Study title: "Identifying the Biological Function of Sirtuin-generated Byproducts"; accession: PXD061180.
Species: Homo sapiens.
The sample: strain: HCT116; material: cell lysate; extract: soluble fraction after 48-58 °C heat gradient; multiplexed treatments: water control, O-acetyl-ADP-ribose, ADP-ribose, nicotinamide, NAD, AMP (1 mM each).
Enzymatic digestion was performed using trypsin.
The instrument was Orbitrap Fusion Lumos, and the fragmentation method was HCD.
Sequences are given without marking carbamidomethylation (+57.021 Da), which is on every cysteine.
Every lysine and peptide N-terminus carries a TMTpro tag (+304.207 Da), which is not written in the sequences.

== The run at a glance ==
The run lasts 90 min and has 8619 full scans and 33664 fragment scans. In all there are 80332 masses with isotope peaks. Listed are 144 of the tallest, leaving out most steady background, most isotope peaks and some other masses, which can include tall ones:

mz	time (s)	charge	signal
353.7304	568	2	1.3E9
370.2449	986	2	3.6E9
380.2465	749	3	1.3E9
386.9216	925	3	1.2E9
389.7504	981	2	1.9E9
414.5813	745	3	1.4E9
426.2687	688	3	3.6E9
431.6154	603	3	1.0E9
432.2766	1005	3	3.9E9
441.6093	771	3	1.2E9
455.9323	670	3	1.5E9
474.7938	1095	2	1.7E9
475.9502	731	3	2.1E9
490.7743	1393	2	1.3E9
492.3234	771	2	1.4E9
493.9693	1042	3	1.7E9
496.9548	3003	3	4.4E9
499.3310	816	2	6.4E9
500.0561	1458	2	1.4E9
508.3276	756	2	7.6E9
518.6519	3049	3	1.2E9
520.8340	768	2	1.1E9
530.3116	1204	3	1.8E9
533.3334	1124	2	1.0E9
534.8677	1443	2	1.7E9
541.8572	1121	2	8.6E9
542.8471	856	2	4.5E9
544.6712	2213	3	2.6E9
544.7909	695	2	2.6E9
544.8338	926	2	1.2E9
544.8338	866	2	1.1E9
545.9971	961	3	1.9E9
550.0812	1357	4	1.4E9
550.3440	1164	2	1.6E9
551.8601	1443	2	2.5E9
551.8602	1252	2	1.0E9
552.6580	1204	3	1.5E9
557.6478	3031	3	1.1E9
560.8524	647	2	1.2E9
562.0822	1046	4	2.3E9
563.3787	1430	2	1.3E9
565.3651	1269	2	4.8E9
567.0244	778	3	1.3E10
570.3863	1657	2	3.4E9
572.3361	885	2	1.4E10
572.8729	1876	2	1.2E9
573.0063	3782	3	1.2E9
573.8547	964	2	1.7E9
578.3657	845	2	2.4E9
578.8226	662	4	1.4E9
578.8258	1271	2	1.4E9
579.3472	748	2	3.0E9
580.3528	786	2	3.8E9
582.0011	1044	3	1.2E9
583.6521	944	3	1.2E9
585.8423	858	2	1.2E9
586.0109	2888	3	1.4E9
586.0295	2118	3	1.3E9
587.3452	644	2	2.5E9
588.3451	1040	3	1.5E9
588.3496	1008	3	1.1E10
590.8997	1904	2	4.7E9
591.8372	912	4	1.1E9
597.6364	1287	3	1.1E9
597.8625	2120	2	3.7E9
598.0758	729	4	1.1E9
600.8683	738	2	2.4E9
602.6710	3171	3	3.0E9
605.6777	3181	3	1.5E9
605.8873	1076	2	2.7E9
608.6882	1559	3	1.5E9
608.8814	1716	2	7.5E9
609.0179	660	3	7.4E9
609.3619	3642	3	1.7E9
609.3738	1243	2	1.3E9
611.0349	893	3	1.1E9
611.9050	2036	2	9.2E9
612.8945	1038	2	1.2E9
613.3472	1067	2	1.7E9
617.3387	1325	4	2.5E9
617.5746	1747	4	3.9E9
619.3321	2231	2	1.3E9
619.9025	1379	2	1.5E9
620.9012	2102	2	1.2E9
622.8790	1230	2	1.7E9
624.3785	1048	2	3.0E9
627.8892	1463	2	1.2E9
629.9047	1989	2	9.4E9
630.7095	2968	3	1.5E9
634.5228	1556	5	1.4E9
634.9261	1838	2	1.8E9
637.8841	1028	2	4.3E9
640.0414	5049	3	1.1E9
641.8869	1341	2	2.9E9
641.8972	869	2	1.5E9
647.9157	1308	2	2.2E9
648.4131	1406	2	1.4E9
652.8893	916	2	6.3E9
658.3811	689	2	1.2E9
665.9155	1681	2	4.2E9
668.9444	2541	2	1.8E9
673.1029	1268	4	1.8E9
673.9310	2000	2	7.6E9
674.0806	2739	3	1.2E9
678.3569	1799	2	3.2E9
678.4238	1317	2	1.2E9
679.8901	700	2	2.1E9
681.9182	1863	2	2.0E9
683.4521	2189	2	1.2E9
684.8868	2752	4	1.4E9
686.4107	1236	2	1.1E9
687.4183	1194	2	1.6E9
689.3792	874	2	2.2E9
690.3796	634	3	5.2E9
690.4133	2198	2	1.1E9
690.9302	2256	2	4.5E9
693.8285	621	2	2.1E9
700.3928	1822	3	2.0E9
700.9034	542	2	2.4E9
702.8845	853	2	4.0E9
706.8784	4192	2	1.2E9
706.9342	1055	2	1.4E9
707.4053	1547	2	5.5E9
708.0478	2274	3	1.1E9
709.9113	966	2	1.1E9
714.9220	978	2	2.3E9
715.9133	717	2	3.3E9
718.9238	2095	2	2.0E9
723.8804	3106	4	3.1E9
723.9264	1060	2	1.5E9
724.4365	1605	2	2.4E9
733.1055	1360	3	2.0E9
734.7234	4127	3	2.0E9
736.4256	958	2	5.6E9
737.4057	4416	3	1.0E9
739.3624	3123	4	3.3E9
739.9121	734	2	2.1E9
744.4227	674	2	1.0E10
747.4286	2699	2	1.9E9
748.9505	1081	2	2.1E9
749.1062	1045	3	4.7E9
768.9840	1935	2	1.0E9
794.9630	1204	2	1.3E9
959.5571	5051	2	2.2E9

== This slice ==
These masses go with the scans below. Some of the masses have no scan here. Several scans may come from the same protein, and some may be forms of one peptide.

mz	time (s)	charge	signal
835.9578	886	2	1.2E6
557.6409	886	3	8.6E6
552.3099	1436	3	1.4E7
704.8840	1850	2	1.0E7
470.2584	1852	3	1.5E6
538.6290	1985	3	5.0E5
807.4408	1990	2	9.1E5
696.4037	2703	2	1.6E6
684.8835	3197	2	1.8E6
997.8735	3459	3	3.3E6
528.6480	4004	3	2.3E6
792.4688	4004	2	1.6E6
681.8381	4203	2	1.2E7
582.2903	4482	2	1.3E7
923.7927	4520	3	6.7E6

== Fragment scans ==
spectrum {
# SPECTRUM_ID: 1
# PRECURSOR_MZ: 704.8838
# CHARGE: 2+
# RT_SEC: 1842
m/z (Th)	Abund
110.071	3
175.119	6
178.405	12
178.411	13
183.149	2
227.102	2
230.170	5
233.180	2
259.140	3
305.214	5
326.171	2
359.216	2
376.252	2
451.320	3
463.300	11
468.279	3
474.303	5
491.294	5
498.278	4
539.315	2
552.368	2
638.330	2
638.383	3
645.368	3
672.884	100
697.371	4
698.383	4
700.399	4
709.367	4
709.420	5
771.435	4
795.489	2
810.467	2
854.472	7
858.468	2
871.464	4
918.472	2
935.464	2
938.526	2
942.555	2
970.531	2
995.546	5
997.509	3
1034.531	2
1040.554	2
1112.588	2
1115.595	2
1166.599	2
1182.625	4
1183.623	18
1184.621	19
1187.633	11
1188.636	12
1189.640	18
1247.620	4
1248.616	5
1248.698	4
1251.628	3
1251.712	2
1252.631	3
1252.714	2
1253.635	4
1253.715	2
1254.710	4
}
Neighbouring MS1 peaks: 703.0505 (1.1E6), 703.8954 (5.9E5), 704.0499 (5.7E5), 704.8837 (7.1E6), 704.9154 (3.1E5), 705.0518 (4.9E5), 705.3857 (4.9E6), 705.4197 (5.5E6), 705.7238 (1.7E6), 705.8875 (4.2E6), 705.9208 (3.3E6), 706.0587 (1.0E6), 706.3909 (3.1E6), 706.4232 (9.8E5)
Labelled peaks: 175.119 (y1 +R), 474.303 (y4 +VVT), 700.399 (y6 +PE), 771.435 (y7 +A), 918.472 (y8 +M[+15.9949]), 491.294 (b1 +W), 638.330 (b2 +M[+15.9949]), 709.367 (b3 +A), 935.464 (b5 +PE), 1034.531 (b6 +V), 259.140 (y2-NH3), 854.472 (y8-CH4SO), 645.368 (b3-CH4SO), 871.464 (b5-CH4SO), 970.531 (b6-CH4SO), 1115.595 (b7-H2O), 463.300 (a1), 672.884 (precursor-CH4SO++), 305.214 (whole tag)
Peptide call: WM[+15.9949]APEVVTR
Match confidence: high

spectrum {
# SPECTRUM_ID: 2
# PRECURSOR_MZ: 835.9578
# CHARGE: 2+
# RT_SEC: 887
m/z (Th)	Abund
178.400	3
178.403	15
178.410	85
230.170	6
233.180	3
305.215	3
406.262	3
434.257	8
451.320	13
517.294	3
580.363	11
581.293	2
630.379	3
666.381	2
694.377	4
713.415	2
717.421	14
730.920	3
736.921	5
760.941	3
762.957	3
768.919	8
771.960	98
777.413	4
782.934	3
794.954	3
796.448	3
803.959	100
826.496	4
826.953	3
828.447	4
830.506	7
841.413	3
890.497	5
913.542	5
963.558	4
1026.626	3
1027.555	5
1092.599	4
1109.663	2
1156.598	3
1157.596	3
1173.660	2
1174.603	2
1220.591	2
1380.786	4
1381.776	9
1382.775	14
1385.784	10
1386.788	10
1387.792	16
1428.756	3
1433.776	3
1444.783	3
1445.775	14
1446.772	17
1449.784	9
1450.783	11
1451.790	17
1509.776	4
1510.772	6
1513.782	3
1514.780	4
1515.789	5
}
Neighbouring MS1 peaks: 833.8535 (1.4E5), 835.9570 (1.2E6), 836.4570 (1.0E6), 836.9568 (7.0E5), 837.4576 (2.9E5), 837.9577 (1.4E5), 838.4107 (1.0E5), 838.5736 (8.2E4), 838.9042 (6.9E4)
Labelled peaks: 451.320 (y1 +K), 580.363 (y2 +E), 717.421 (y3 +H), 830.506 (y4 +L), 434.257 (b1 +E), 581.293 (b2 +M[+15.9949]), 694.377 (b3 +L), 841.413 (b4 +M[+15.9949]), 1220.591 (b7 +LHE), 913.542 (y5-CH4SO), 1026.626 (y6-CH4SO), 1173.660 (y7-CH4SO), 517.294 (b2-CH4SO), 630.379 (b3-CH4SO), 777.413 (b4-CH4SO), 890.497 (b5-CH4SO), 1027.555 (b6-CH4SO), 1156.598 (b7-CH4SO), 406.262 (a1), 666.381 (a3), 803.959 (precursor-CH4SO++), 826.953 (precursor-H2O++), 305.215 (whole tag), 1157.596 (b7-CH4SO M+1)
Peptide call: EM[+15.9949]LM[+15.9949]LHEK
Match confidence: high

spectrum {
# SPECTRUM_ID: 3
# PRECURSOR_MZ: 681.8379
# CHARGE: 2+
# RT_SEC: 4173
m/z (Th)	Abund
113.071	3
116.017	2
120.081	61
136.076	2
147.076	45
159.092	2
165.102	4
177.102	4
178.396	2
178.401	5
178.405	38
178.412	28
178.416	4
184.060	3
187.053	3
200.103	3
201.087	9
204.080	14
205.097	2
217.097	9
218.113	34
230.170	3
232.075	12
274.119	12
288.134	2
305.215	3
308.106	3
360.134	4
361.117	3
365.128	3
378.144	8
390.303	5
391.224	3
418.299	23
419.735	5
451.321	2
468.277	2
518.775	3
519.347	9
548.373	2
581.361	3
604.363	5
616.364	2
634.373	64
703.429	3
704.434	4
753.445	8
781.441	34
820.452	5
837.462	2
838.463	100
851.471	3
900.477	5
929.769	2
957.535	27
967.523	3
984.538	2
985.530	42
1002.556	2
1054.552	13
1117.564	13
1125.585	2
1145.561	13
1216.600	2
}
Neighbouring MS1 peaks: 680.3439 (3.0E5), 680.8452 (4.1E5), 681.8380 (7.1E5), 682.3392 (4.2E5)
Labelled peaks: 147.076 (y1 +Q), 218.113 (y2 +A), 378.144 (y3 +C), 418.299 (b1 +L), 519.347 (b2 +T), 634.373 (b3 +D), 781.441 (b4 +F), 838.463 (b5 +G), 985.530 (b6 +F), 1145.561 (b7 +C), 1216.600 (b8 +A), 200.103 (y2-H2O), 201.087 (y2-NH3), 360.134 (y3-H2O), 361.117 (y3-NH3), 616.364 (b3-H2O), 820.452 (b5-H2O), 967.523 (b6-H2O), 390.303 (a1), 753.445 (a4), 957.535 (a6), 1117.564 (a7), 177.102 (int. FG-CO), 204.080 (int. CA-CO), 205.097 (int. FG), 232.075 (int. CA), 308.106 (int. FC), 365.128 (int. GFC), 120.081 (imm F), 305.215 (whole tag)
Peptide call: LTDFGFCAQ
Match confidence: very high

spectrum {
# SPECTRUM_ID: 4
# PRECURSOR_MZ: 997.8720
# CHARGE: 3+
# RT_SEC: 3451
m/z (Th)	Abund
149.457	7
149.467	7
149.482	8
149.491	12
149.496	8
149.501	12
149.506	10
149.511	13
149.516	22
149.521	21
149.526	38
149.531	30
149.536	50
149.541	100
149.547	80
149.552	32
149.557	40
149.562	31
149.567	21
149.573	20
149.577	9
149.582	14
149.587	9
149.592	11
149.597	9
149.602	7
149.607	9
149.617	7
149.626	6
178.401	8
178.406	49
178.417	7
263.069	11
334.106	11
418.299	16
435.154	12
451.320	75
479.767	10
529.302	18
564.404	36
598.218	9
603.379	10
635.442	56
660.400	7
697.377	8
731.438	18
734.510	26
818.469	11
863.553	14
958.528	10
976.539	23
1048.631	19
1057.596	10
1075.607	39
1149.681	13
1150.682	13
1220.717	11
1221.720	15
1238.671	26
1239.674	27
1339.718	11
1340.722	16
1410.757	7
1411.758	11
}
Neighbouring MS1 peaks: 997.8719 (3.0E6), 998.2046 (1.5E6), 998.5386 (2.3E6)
Labelled peaks: 451.320 (y1 +K), 564.404 (y2 +I), 635.442 (y3 +A), 734.510 (y4 +V), 863.553 (y5 +E), 1048.631 (y7 +GQ), 1149.681 (y8 +T), 1220.717 (y9 +A), 418.299 (b1 +I), 603.379 (b3 +GQ), 660.400 (b4 +G), 731.438 (b5 +A), 818.469 (b6 +S), 976.539 (b8 +GT), 1075.607 (b9 +V), 1238.671 (b10 +Y), 1339.718 (b11 +T), 1410.757 (b12 +A), 958.528 (b8-H2O), 1057.596 (b9-H2O), 334.106 (int. AM[+15.9949]D), 435.154 (int. TAM[+15.9949]D), 1150.682 (y8 M+1), 1221.720 (y9 M+1), 1239.674 (b10 M+1), 1340.722 (b11 M+1), 1411.758 (b12 M+1)
Peptide call: IGQGASGTVYTAM[+15.9949]DVATGQEVAIK
Match confidence: very high

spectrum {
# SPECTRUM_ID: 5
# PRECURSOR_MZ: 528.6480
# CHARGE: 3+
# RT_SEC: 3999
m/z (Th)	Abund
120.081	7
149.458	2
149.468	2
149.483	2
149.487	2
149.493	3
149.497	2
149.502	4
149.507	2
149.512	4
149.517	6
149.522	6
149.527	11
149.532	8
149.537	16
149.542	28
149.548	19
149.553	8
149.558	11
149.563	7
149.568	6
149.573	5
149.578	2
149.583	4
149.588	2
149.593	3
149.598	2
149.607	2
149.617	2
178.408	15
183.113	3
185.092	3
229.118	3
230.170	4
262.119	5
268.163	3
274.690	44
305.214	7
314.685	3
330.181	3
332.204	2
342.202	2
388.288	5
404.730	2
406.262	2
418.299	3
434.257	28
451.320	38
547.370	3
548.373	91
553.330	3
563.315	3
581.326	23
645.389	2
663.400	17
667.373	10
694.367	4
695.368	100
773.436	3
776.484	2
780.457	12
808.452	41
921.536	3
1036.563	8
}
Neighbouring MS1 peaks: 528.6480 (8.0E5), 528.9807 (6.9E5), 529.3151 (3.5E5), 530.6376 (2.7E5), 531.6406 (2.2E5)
Labelled peaks: 451.320 (y1 +K), 548.373 (y2 +P), 274.690 (y2++), 663.400 (y3 +D), 332.204 (y3++), 776.484 (y4 +L), 434.257 (b1 +E), 581.326 (b2 +F), 695.368 (b3 +N), 808.452 (b4 +L), 921.536 (b5 +L), 1036.563 (b6 +D), 645.389 (y3-H2O), 563.315 (b2-H2O), 406.262 (a1), 553.330 (a2), 667.373 (a3), 780.457 (a4), 229.118 (int. LD), 262.119 (int. FN), 342.202 (int. LLD), 120.081 (imm F), 305.214 (whole tag)
Peptide call: EFNLLDPK
Match confidence: very high

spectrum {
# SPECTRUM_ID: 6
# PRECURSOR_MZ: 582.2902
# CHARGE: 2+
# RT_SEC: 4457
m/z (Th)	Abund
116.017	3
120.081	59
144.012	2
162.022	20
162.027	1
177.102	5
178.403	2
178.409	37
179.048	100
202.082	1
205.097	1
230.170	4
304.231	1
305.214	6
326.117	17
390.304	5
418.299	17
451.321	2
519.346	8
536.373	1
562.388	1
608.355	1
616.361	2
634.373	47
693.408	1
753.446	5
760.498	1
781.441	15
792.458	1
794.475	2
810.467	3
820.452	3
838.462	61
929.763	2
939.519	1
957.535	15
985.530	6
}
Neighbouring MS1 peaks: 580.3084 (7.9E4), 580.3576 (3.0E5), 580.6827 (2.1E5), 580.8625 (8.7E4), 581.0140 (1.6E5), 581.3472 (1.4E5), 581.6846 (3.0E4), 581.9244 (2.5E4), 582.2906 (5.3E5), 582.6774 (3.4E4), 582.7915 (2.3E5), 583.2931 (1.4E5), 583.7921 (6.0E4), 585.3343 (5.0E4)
Compared with scan 3, the neutral mass is about 199.10 Da lighter. Shared peaks include that scan's b1, b2, b3, b4, b5 and b6. Shifted by that mass: that scan's y3 to 179.048 (y1 here).
Labelled peaks: 179.048 (y1 +C), 326.117 (y2 +F), 418.299 (b1 +L), 519.346 (b2 +T), 634.373 (b3 +D), 781.441 (b4 +F), 838.462 (b5 +G), 985.530 (b6 +F), 616.361 (b3-H2O), 820.452 (b5-H2O), 390.304 (a1), 753.446 (a4), 810.467 (a5), 957.535 (a6), 177.102 (int. FG-CO), 205.097 (int. FG), 120.081 (imm F), 305.214 (whole tag)
Peptide call: LTDFGFC
Match confidence: very high

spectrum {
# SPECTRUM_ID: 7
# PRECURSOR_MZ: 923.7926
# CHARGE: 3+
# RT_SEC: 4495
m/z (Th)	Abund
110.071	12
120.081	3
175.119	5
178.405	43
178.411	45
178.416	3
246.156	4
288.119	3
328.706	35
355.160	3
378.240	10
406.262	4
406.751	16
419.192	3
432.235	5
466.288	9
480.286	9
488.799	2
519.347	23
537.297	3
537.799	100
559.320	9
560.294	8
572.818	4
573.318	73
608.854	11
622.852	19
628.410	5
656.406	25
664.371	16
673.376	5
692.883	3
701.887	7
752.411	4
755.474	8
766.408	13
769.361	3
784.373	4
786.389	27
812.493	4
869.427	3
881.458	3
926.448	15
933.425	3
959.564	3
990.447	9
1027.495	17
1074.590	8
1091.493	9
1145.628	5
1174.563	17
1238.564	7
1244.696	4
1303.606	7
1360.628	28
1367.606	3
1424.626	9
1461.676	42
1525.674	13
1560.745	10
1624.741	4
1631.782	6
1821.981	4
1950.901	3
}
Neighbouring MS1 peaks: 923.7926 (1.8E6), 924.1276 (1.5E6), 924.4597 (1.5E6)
Labelled peaks: 175.119 (y1 +R), 246.156 (y2 +A), 432.235 (y3 +W), 560.294 (y4 +Q), 786.389 (y6 +PE), 933.425 (y7 +M[+15.9949]), 990.447 (y8 +G), 1091.493 (y9 +T), 1238.564 (y10 +F), 1367.606 (y11 +E), 1424.626 (y12 +G), 1525.674 (y13 +T), 1624.741 (y14 +V), 406.262 (b1 +T), 519.347 (b2 +I), 656.406 (b3 +H), 328.706 (b3++), 755.474 (b4 +V), 378.240 (b4++), 812.493 (b5 +G), 406.751 (b5++), 959.564 (b6 +F), 480.286 (b6++), 1074.590 (b7 +D), 537.799 (b7++), 1145.628 (b8 +A), 573.318 (b8++), 1244.696 (b9 +V), 622.852 (b9++), 673.376 (b10++ +T), 701.887 (b11++ +G), 766.408 (b12++ +E), 769.361 (y6-NH3), 869.427 (y7-CH4SO), 926.448 (y8-CH4SO), 1027.495 (y9-CH4SO), 1174.563 (y10-CH4SO), 1303.606 (y11-CH4SO), 1360.628 (y12-CH4SO), 1461.676 (y13-CH4SO), 1560.745 (y14-CH4SO), 1631.782 (y15-CH4SO), 1950.901 (y18-CH4SO), 664.371 (b10-H2O++), 692.883 (b11-H2O++), 881.458 (b14-H2O++), 628.410 (a3), 288.119 (int. TGE), 355.160 (int. PEQ), 419.192 (int. VGFD), 110.071 (imm H), 120.081 (imm F)
Peptide call: TIHVGFDAVTGEFTGM[+15.9949]PEQWAR
Match confidence: very high

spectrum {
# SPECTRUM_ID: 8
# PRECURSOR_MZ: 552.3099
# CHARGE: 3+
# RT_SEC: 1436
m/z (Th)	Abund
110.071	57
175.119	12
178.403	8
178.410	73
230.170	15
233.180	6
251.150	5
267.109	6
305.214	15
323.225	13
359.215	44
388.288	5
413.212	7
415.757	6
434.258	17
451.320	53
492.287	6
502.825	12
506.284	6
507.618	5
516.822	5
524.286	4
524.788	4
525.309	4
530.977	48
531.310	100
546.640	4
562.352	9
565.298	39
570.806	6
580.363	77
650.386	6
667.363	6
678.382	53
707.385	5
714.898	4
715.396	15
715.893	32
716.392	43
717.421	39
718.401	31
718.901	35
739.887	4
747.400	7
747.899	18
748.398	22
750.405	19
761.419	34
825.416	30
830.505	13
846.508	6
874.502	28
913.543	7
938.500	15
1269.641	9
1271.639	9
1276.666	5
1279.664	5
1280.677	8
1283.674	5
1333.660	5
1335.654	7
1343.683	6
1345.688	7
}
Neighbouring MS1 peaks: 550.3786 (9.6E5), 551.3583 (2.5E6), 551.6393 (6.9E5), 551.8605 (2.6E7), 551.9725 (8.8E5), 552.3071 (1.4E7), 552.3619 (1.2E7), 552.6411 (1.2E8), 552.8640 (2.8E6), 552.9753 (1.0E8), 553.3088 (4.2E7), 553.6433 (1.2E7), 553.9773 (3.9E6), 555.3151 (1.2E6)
Compared with scan 2, the neutral mass is about 15.99 Da lighter. Recurring here: scan 2's b1, y1, y2, y3 and y4. Moved by the same mass: scan 2's b2 to 565.298, b3 to 678.382, b4 to 825.416.
Labelled peaks: 451.320 (y1 +K), 580.363 (y2 +E), 717.421 (y3 +H), 359.215 (y3++), 830.505 (y4 +L), 415.757 (y4++), 434.258 (b1 +E), 565.298 (b2 +M), 678.382 (b3 +L), 825.416 (b4 +M[+15.9949]), 938.500 (b5 +L), 562.352 (y2-H2O), 913.543 (y5-CH4SO), 761.419 (b4-CH4SO), 874.502 (b5-CH4SO), 650.386 (a3), 530.977 (precursor-CH4SO+++), 546.640 (precursor-NH3+++), 110.071 (imm H), 305.214 (whole tag)
Peptide call: EMLM[+15.9949]LHEK
Match confidence: very high

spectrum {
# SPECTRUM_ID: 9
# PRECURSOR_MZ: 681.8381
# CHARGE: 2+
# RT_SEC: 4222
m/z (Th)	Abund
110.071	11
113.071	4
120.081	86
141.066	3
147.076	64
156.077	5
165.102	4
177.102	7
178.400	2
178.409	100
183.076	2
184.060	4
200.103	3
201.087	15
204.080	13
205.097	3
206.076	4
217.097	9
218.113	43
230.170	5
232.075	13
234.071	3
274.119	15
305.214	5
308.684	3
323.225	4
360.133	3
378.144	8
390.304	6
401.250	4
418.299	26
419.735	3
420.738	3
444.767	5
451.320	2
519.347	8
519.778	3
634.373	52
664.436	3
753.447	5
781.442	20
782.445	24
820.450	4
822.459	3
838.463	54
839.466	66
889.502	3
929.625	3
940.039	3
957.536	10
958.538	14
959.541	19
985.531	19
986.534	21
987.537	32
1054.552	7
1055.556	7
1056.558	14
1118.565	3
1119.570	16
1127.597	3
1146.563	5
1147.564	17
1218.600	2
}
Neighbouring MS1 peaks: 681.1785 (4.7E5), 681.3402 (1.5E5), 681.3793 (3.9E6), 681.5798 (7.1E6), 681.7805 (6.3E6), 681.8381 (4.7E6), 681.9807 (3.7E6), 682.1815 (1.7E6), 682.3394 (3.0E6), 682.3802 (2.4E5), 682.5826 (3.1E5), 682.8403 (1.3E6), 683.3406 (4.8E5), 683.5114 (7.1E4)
Same precursor as scan 3. The peaks in common include that scan's b2, b3, b4, b5, b6, y1, y2 and y3.
Labelled peaks: 147.076 (y1 +Q), 218.113 (y2 +A), 378.144 (y3 +C), 418.299 (b1 +L), 519.347 (b2 +T), 634.373 (b3 +D), 781.442 (b4 +F), 838.463 (b5 +G), 985.531 (b6 +F), 200.103 (y2-H2O), 201.087 (y2-NH3), 360.133 (y3-H2O), 820.450 (b5-H2O), 390.304 (a1), 753.447 (a4), 957.536 (a6), 177.102 (int. FG-CO), 204.080 (int. CA-CO), 205.097 (int. FG), 232.075 (int. CA), 120.081 (imm F), 305.214 (whole tag), 986.534 (b6 M+1)
Peptide call: LTDFGFCAQ
Match confidence: very high

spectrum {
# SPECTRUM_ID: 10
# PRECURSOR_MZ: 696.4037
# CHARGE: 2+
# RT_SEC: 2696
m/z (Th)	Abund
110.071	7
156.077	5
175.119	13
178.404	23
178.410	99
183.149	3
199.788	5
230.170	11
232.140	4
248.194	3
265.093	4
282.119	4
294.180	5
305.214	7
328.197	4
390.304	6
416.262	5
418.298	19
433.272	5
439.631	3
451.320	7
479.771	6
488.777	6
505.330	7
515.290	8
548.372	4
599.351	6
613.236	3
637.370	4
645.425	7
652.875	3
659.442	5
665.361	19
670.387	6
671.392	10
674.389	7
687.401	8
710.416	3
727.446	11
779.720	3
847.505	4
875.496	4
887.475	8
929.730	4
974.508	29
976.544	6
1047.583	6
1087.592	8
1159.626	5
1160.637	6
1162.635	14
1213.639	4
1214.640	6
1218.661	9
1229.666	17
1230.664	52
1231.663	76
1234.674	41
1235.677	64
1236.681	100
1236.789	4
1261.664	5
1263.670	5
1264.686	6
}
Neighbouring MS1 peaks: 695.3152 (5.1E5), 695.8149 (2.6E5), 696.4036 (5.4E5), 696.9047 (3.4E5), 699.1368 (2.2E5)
Labelled peaks: 175.119 (y1 +R), 232.140 (y2 +G), 416.262 (y4 +AL), 727.446 (y7 +PIT), 887.475 (y8 +C), 974.508 (y9 +S), 418.298 (b1 +L), 505.330 (b2 +S), 665.361 (b3 +C), 875.496 (b5 +PI), 976.544 (b6 +T), 1047.583 (b7 +A), 328.197 (y3-NH3), 710.416 (y7-NH3), 390.304 (a1), 637.370 (a3), 847.505 (a5), 687.401 (precursor-H2O++), 305.214 (whole tag)
Peptide call: LSCPITALGR
Match confidence: very high

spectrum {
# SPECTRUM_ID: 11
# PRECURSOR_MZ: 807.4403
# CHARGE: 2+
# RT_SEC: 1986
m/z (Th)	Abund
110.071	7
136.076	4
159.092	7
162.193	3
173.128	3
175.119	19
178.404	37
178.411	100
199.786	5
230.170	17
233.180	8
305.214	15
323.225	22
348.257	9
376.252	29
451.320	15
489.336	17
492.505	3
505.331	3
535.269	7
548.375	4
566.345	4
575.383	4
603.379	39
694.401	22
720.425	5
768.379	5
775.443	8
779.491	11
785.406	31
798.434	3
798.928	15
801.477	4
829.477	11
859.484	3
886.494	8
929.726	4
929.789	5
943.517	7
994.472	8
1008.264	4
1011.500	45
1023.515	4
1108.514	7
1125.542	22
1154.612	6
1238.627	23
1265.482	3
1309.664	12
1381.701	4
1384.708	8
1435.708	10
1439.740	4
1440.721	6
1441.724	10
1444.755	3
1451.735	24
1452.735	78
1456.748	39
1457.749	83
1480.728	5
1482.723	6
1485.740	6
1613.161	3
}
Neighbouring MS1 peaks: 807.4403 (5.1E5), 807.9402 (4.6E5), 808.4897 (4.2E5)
Labelled peaks: 175.119 (y1 +R), 785.406 (y7), 1011.500 (y9 +PE), 1125.542 (y10 +N), 1238.627 (y11 +L), 376.252 (b1 +A), 489.336 (b2 +L), 603.379 (b3 +N), 829.477 (b5 +PE), 886.494 (b6 +G), 943.517 (b7 +G), 1154.612 (b9 +PN), 768.379 (y7-NH3), 994.472 (y9-NH3), 1108.514 (y10-NH3), 348.257 (a1), 575.383 (a3), 801.477 (a5), 798.434 (precursor-H2O++), 798.928 (precursor-NH3++), 159.092 (imm W), 305.214 (whole tag)
Peptide call: ALNPEGGPNWVR
Match confidence: very high

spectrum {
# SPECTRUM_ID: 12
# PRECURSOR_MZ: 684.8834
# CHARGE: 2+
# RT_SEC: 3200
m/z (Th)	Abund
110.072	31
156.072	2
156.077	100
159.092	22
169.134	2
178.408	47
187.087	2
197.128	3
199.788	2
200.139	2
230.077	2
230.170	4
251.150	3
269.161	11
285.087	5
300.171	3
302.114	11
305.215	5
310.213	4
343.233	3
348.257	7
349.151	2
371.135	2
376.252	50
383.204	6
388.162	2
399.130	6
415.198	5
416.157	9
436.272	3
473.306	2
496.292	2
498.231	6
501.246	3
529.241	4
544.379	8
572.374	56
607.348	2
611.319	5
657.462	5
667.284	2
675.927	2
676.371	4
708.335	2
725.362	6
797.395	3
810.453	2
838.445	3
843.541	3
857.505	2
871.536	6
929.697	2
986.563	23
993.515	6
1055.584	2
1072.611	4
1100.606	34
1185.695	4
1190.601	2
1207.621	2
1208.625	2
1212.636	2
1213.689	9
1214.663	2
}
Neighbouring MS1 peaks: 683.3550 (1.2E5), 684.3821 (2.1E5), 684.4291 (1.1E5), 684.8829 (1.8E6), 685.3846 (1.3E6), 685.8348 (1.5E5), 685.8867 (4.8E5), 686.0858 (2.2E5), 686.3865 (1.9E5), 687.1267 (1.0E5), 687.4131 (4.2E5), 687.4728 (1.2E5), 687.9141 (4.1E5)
Labelled peaks: 156.077 (y1 +H), 269.161 (y2 +I), 383.204 (y3 +N), 498.231 (y4 +D), 797.395 (y6 +IW), 993.515 (y8 +PV), 376.252 (b1 +A), 473.306 (b2 +P), 572.374 (b3 +V), 871.536 (b5 +IW), 986.563 (b6 +D), 1100.606 (b7 +N), 1213.689 (b8 +I), 251.150 (y2-H2O), 667.284 (y5-NH3), 348.257 (a1), 544.379 (a3), 843.541 (a5), 1072.611 (a7), 1185.695 (a8), 676.371 (precursor-NH3++), 169.134 (int. PV-CO), 197.128 (int. PV), 230.077 (int. DN), 300.171 (int. IW), 302.114 (int. WD), 310.213 (int. PVI), 415.198 (int. IWD), 416.157 (int. WDN), 496.292 (int. PVIW), 529.241 (int. IWDN), 611.319 (int. PVIWD), 725.362 (int. PVIWDN), 110.072 (imm H), 159.092 (imm W), 305.215 (whole tag)
Peptide call: APVIWDNIH
Match confidence: very high

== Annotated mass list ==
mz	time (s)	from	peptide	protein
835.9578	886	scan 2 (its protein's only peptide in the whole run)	EM[+15.9949]LM[+15.9949]LHEK	BLOC1S6 (rests on one peptide)
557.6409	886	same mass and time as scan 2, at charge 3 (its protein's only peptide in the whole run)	EM[+15.9949]LM[+15.9949]LHEK	BLOC1S6 (rests on one peptide)
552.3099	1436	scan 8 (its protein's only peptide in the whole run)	EMLM[+15.9949]LHEK	BLOC1S6 (rests on one peptide)
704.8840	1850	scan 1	WM[+15.9949]APEVVTR	PAK1 (or a close relative)
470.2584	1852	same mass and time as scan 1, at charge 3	WM[+15.9949]APEVVTR	PAK1 (or a close relative)
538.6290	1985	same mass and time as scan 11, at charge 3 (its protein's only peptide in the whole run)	ALNPEGGPNWVR	GBA1 (rests on one peptide)
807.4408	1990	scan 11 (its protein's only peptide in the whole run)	ALNPEGGPNWVR	GBA1 (rests on one peptide)
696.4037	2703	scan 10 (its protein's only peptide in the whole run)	LSCPITALGR	DHX37 (rests on one peptide)
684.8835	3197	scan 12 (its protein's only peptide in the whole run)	APVIWDNIH	OGA (rests on one peptide)
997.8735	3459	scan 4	IGQGASGTVYTAM[+15.9949]DVATGQEVAIK	PAK1
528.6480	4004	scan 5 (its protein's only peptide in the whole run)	EFNLLDPK	MOB2 (rests on one peptide)
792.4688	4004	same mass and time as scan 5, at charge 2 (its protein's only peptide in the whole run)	EFNLLDPK	MOB2 (rests on one peptide)
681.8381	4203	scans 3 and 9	LTDFGFCAQ	PAK1 (or a close relative)
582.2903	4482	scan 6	LTDFGFC	PAK1 (or a close relative)
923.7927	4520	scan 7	TIHVGFDAVTGEFTGM[+15.9949]PEQWAR	PAK1 (or a close relative)

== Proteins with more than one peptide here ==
- Scans 1, 3, 4, 6, 7 and 9: 5 peptides of Serine/threonine-protein kinase PAK 1 (PAK1, Q13153). These scans cover residues 84-105, 276-299, 405-413 and 430-438 of its 545 residues. 4 of the peptides could also come from a close relative.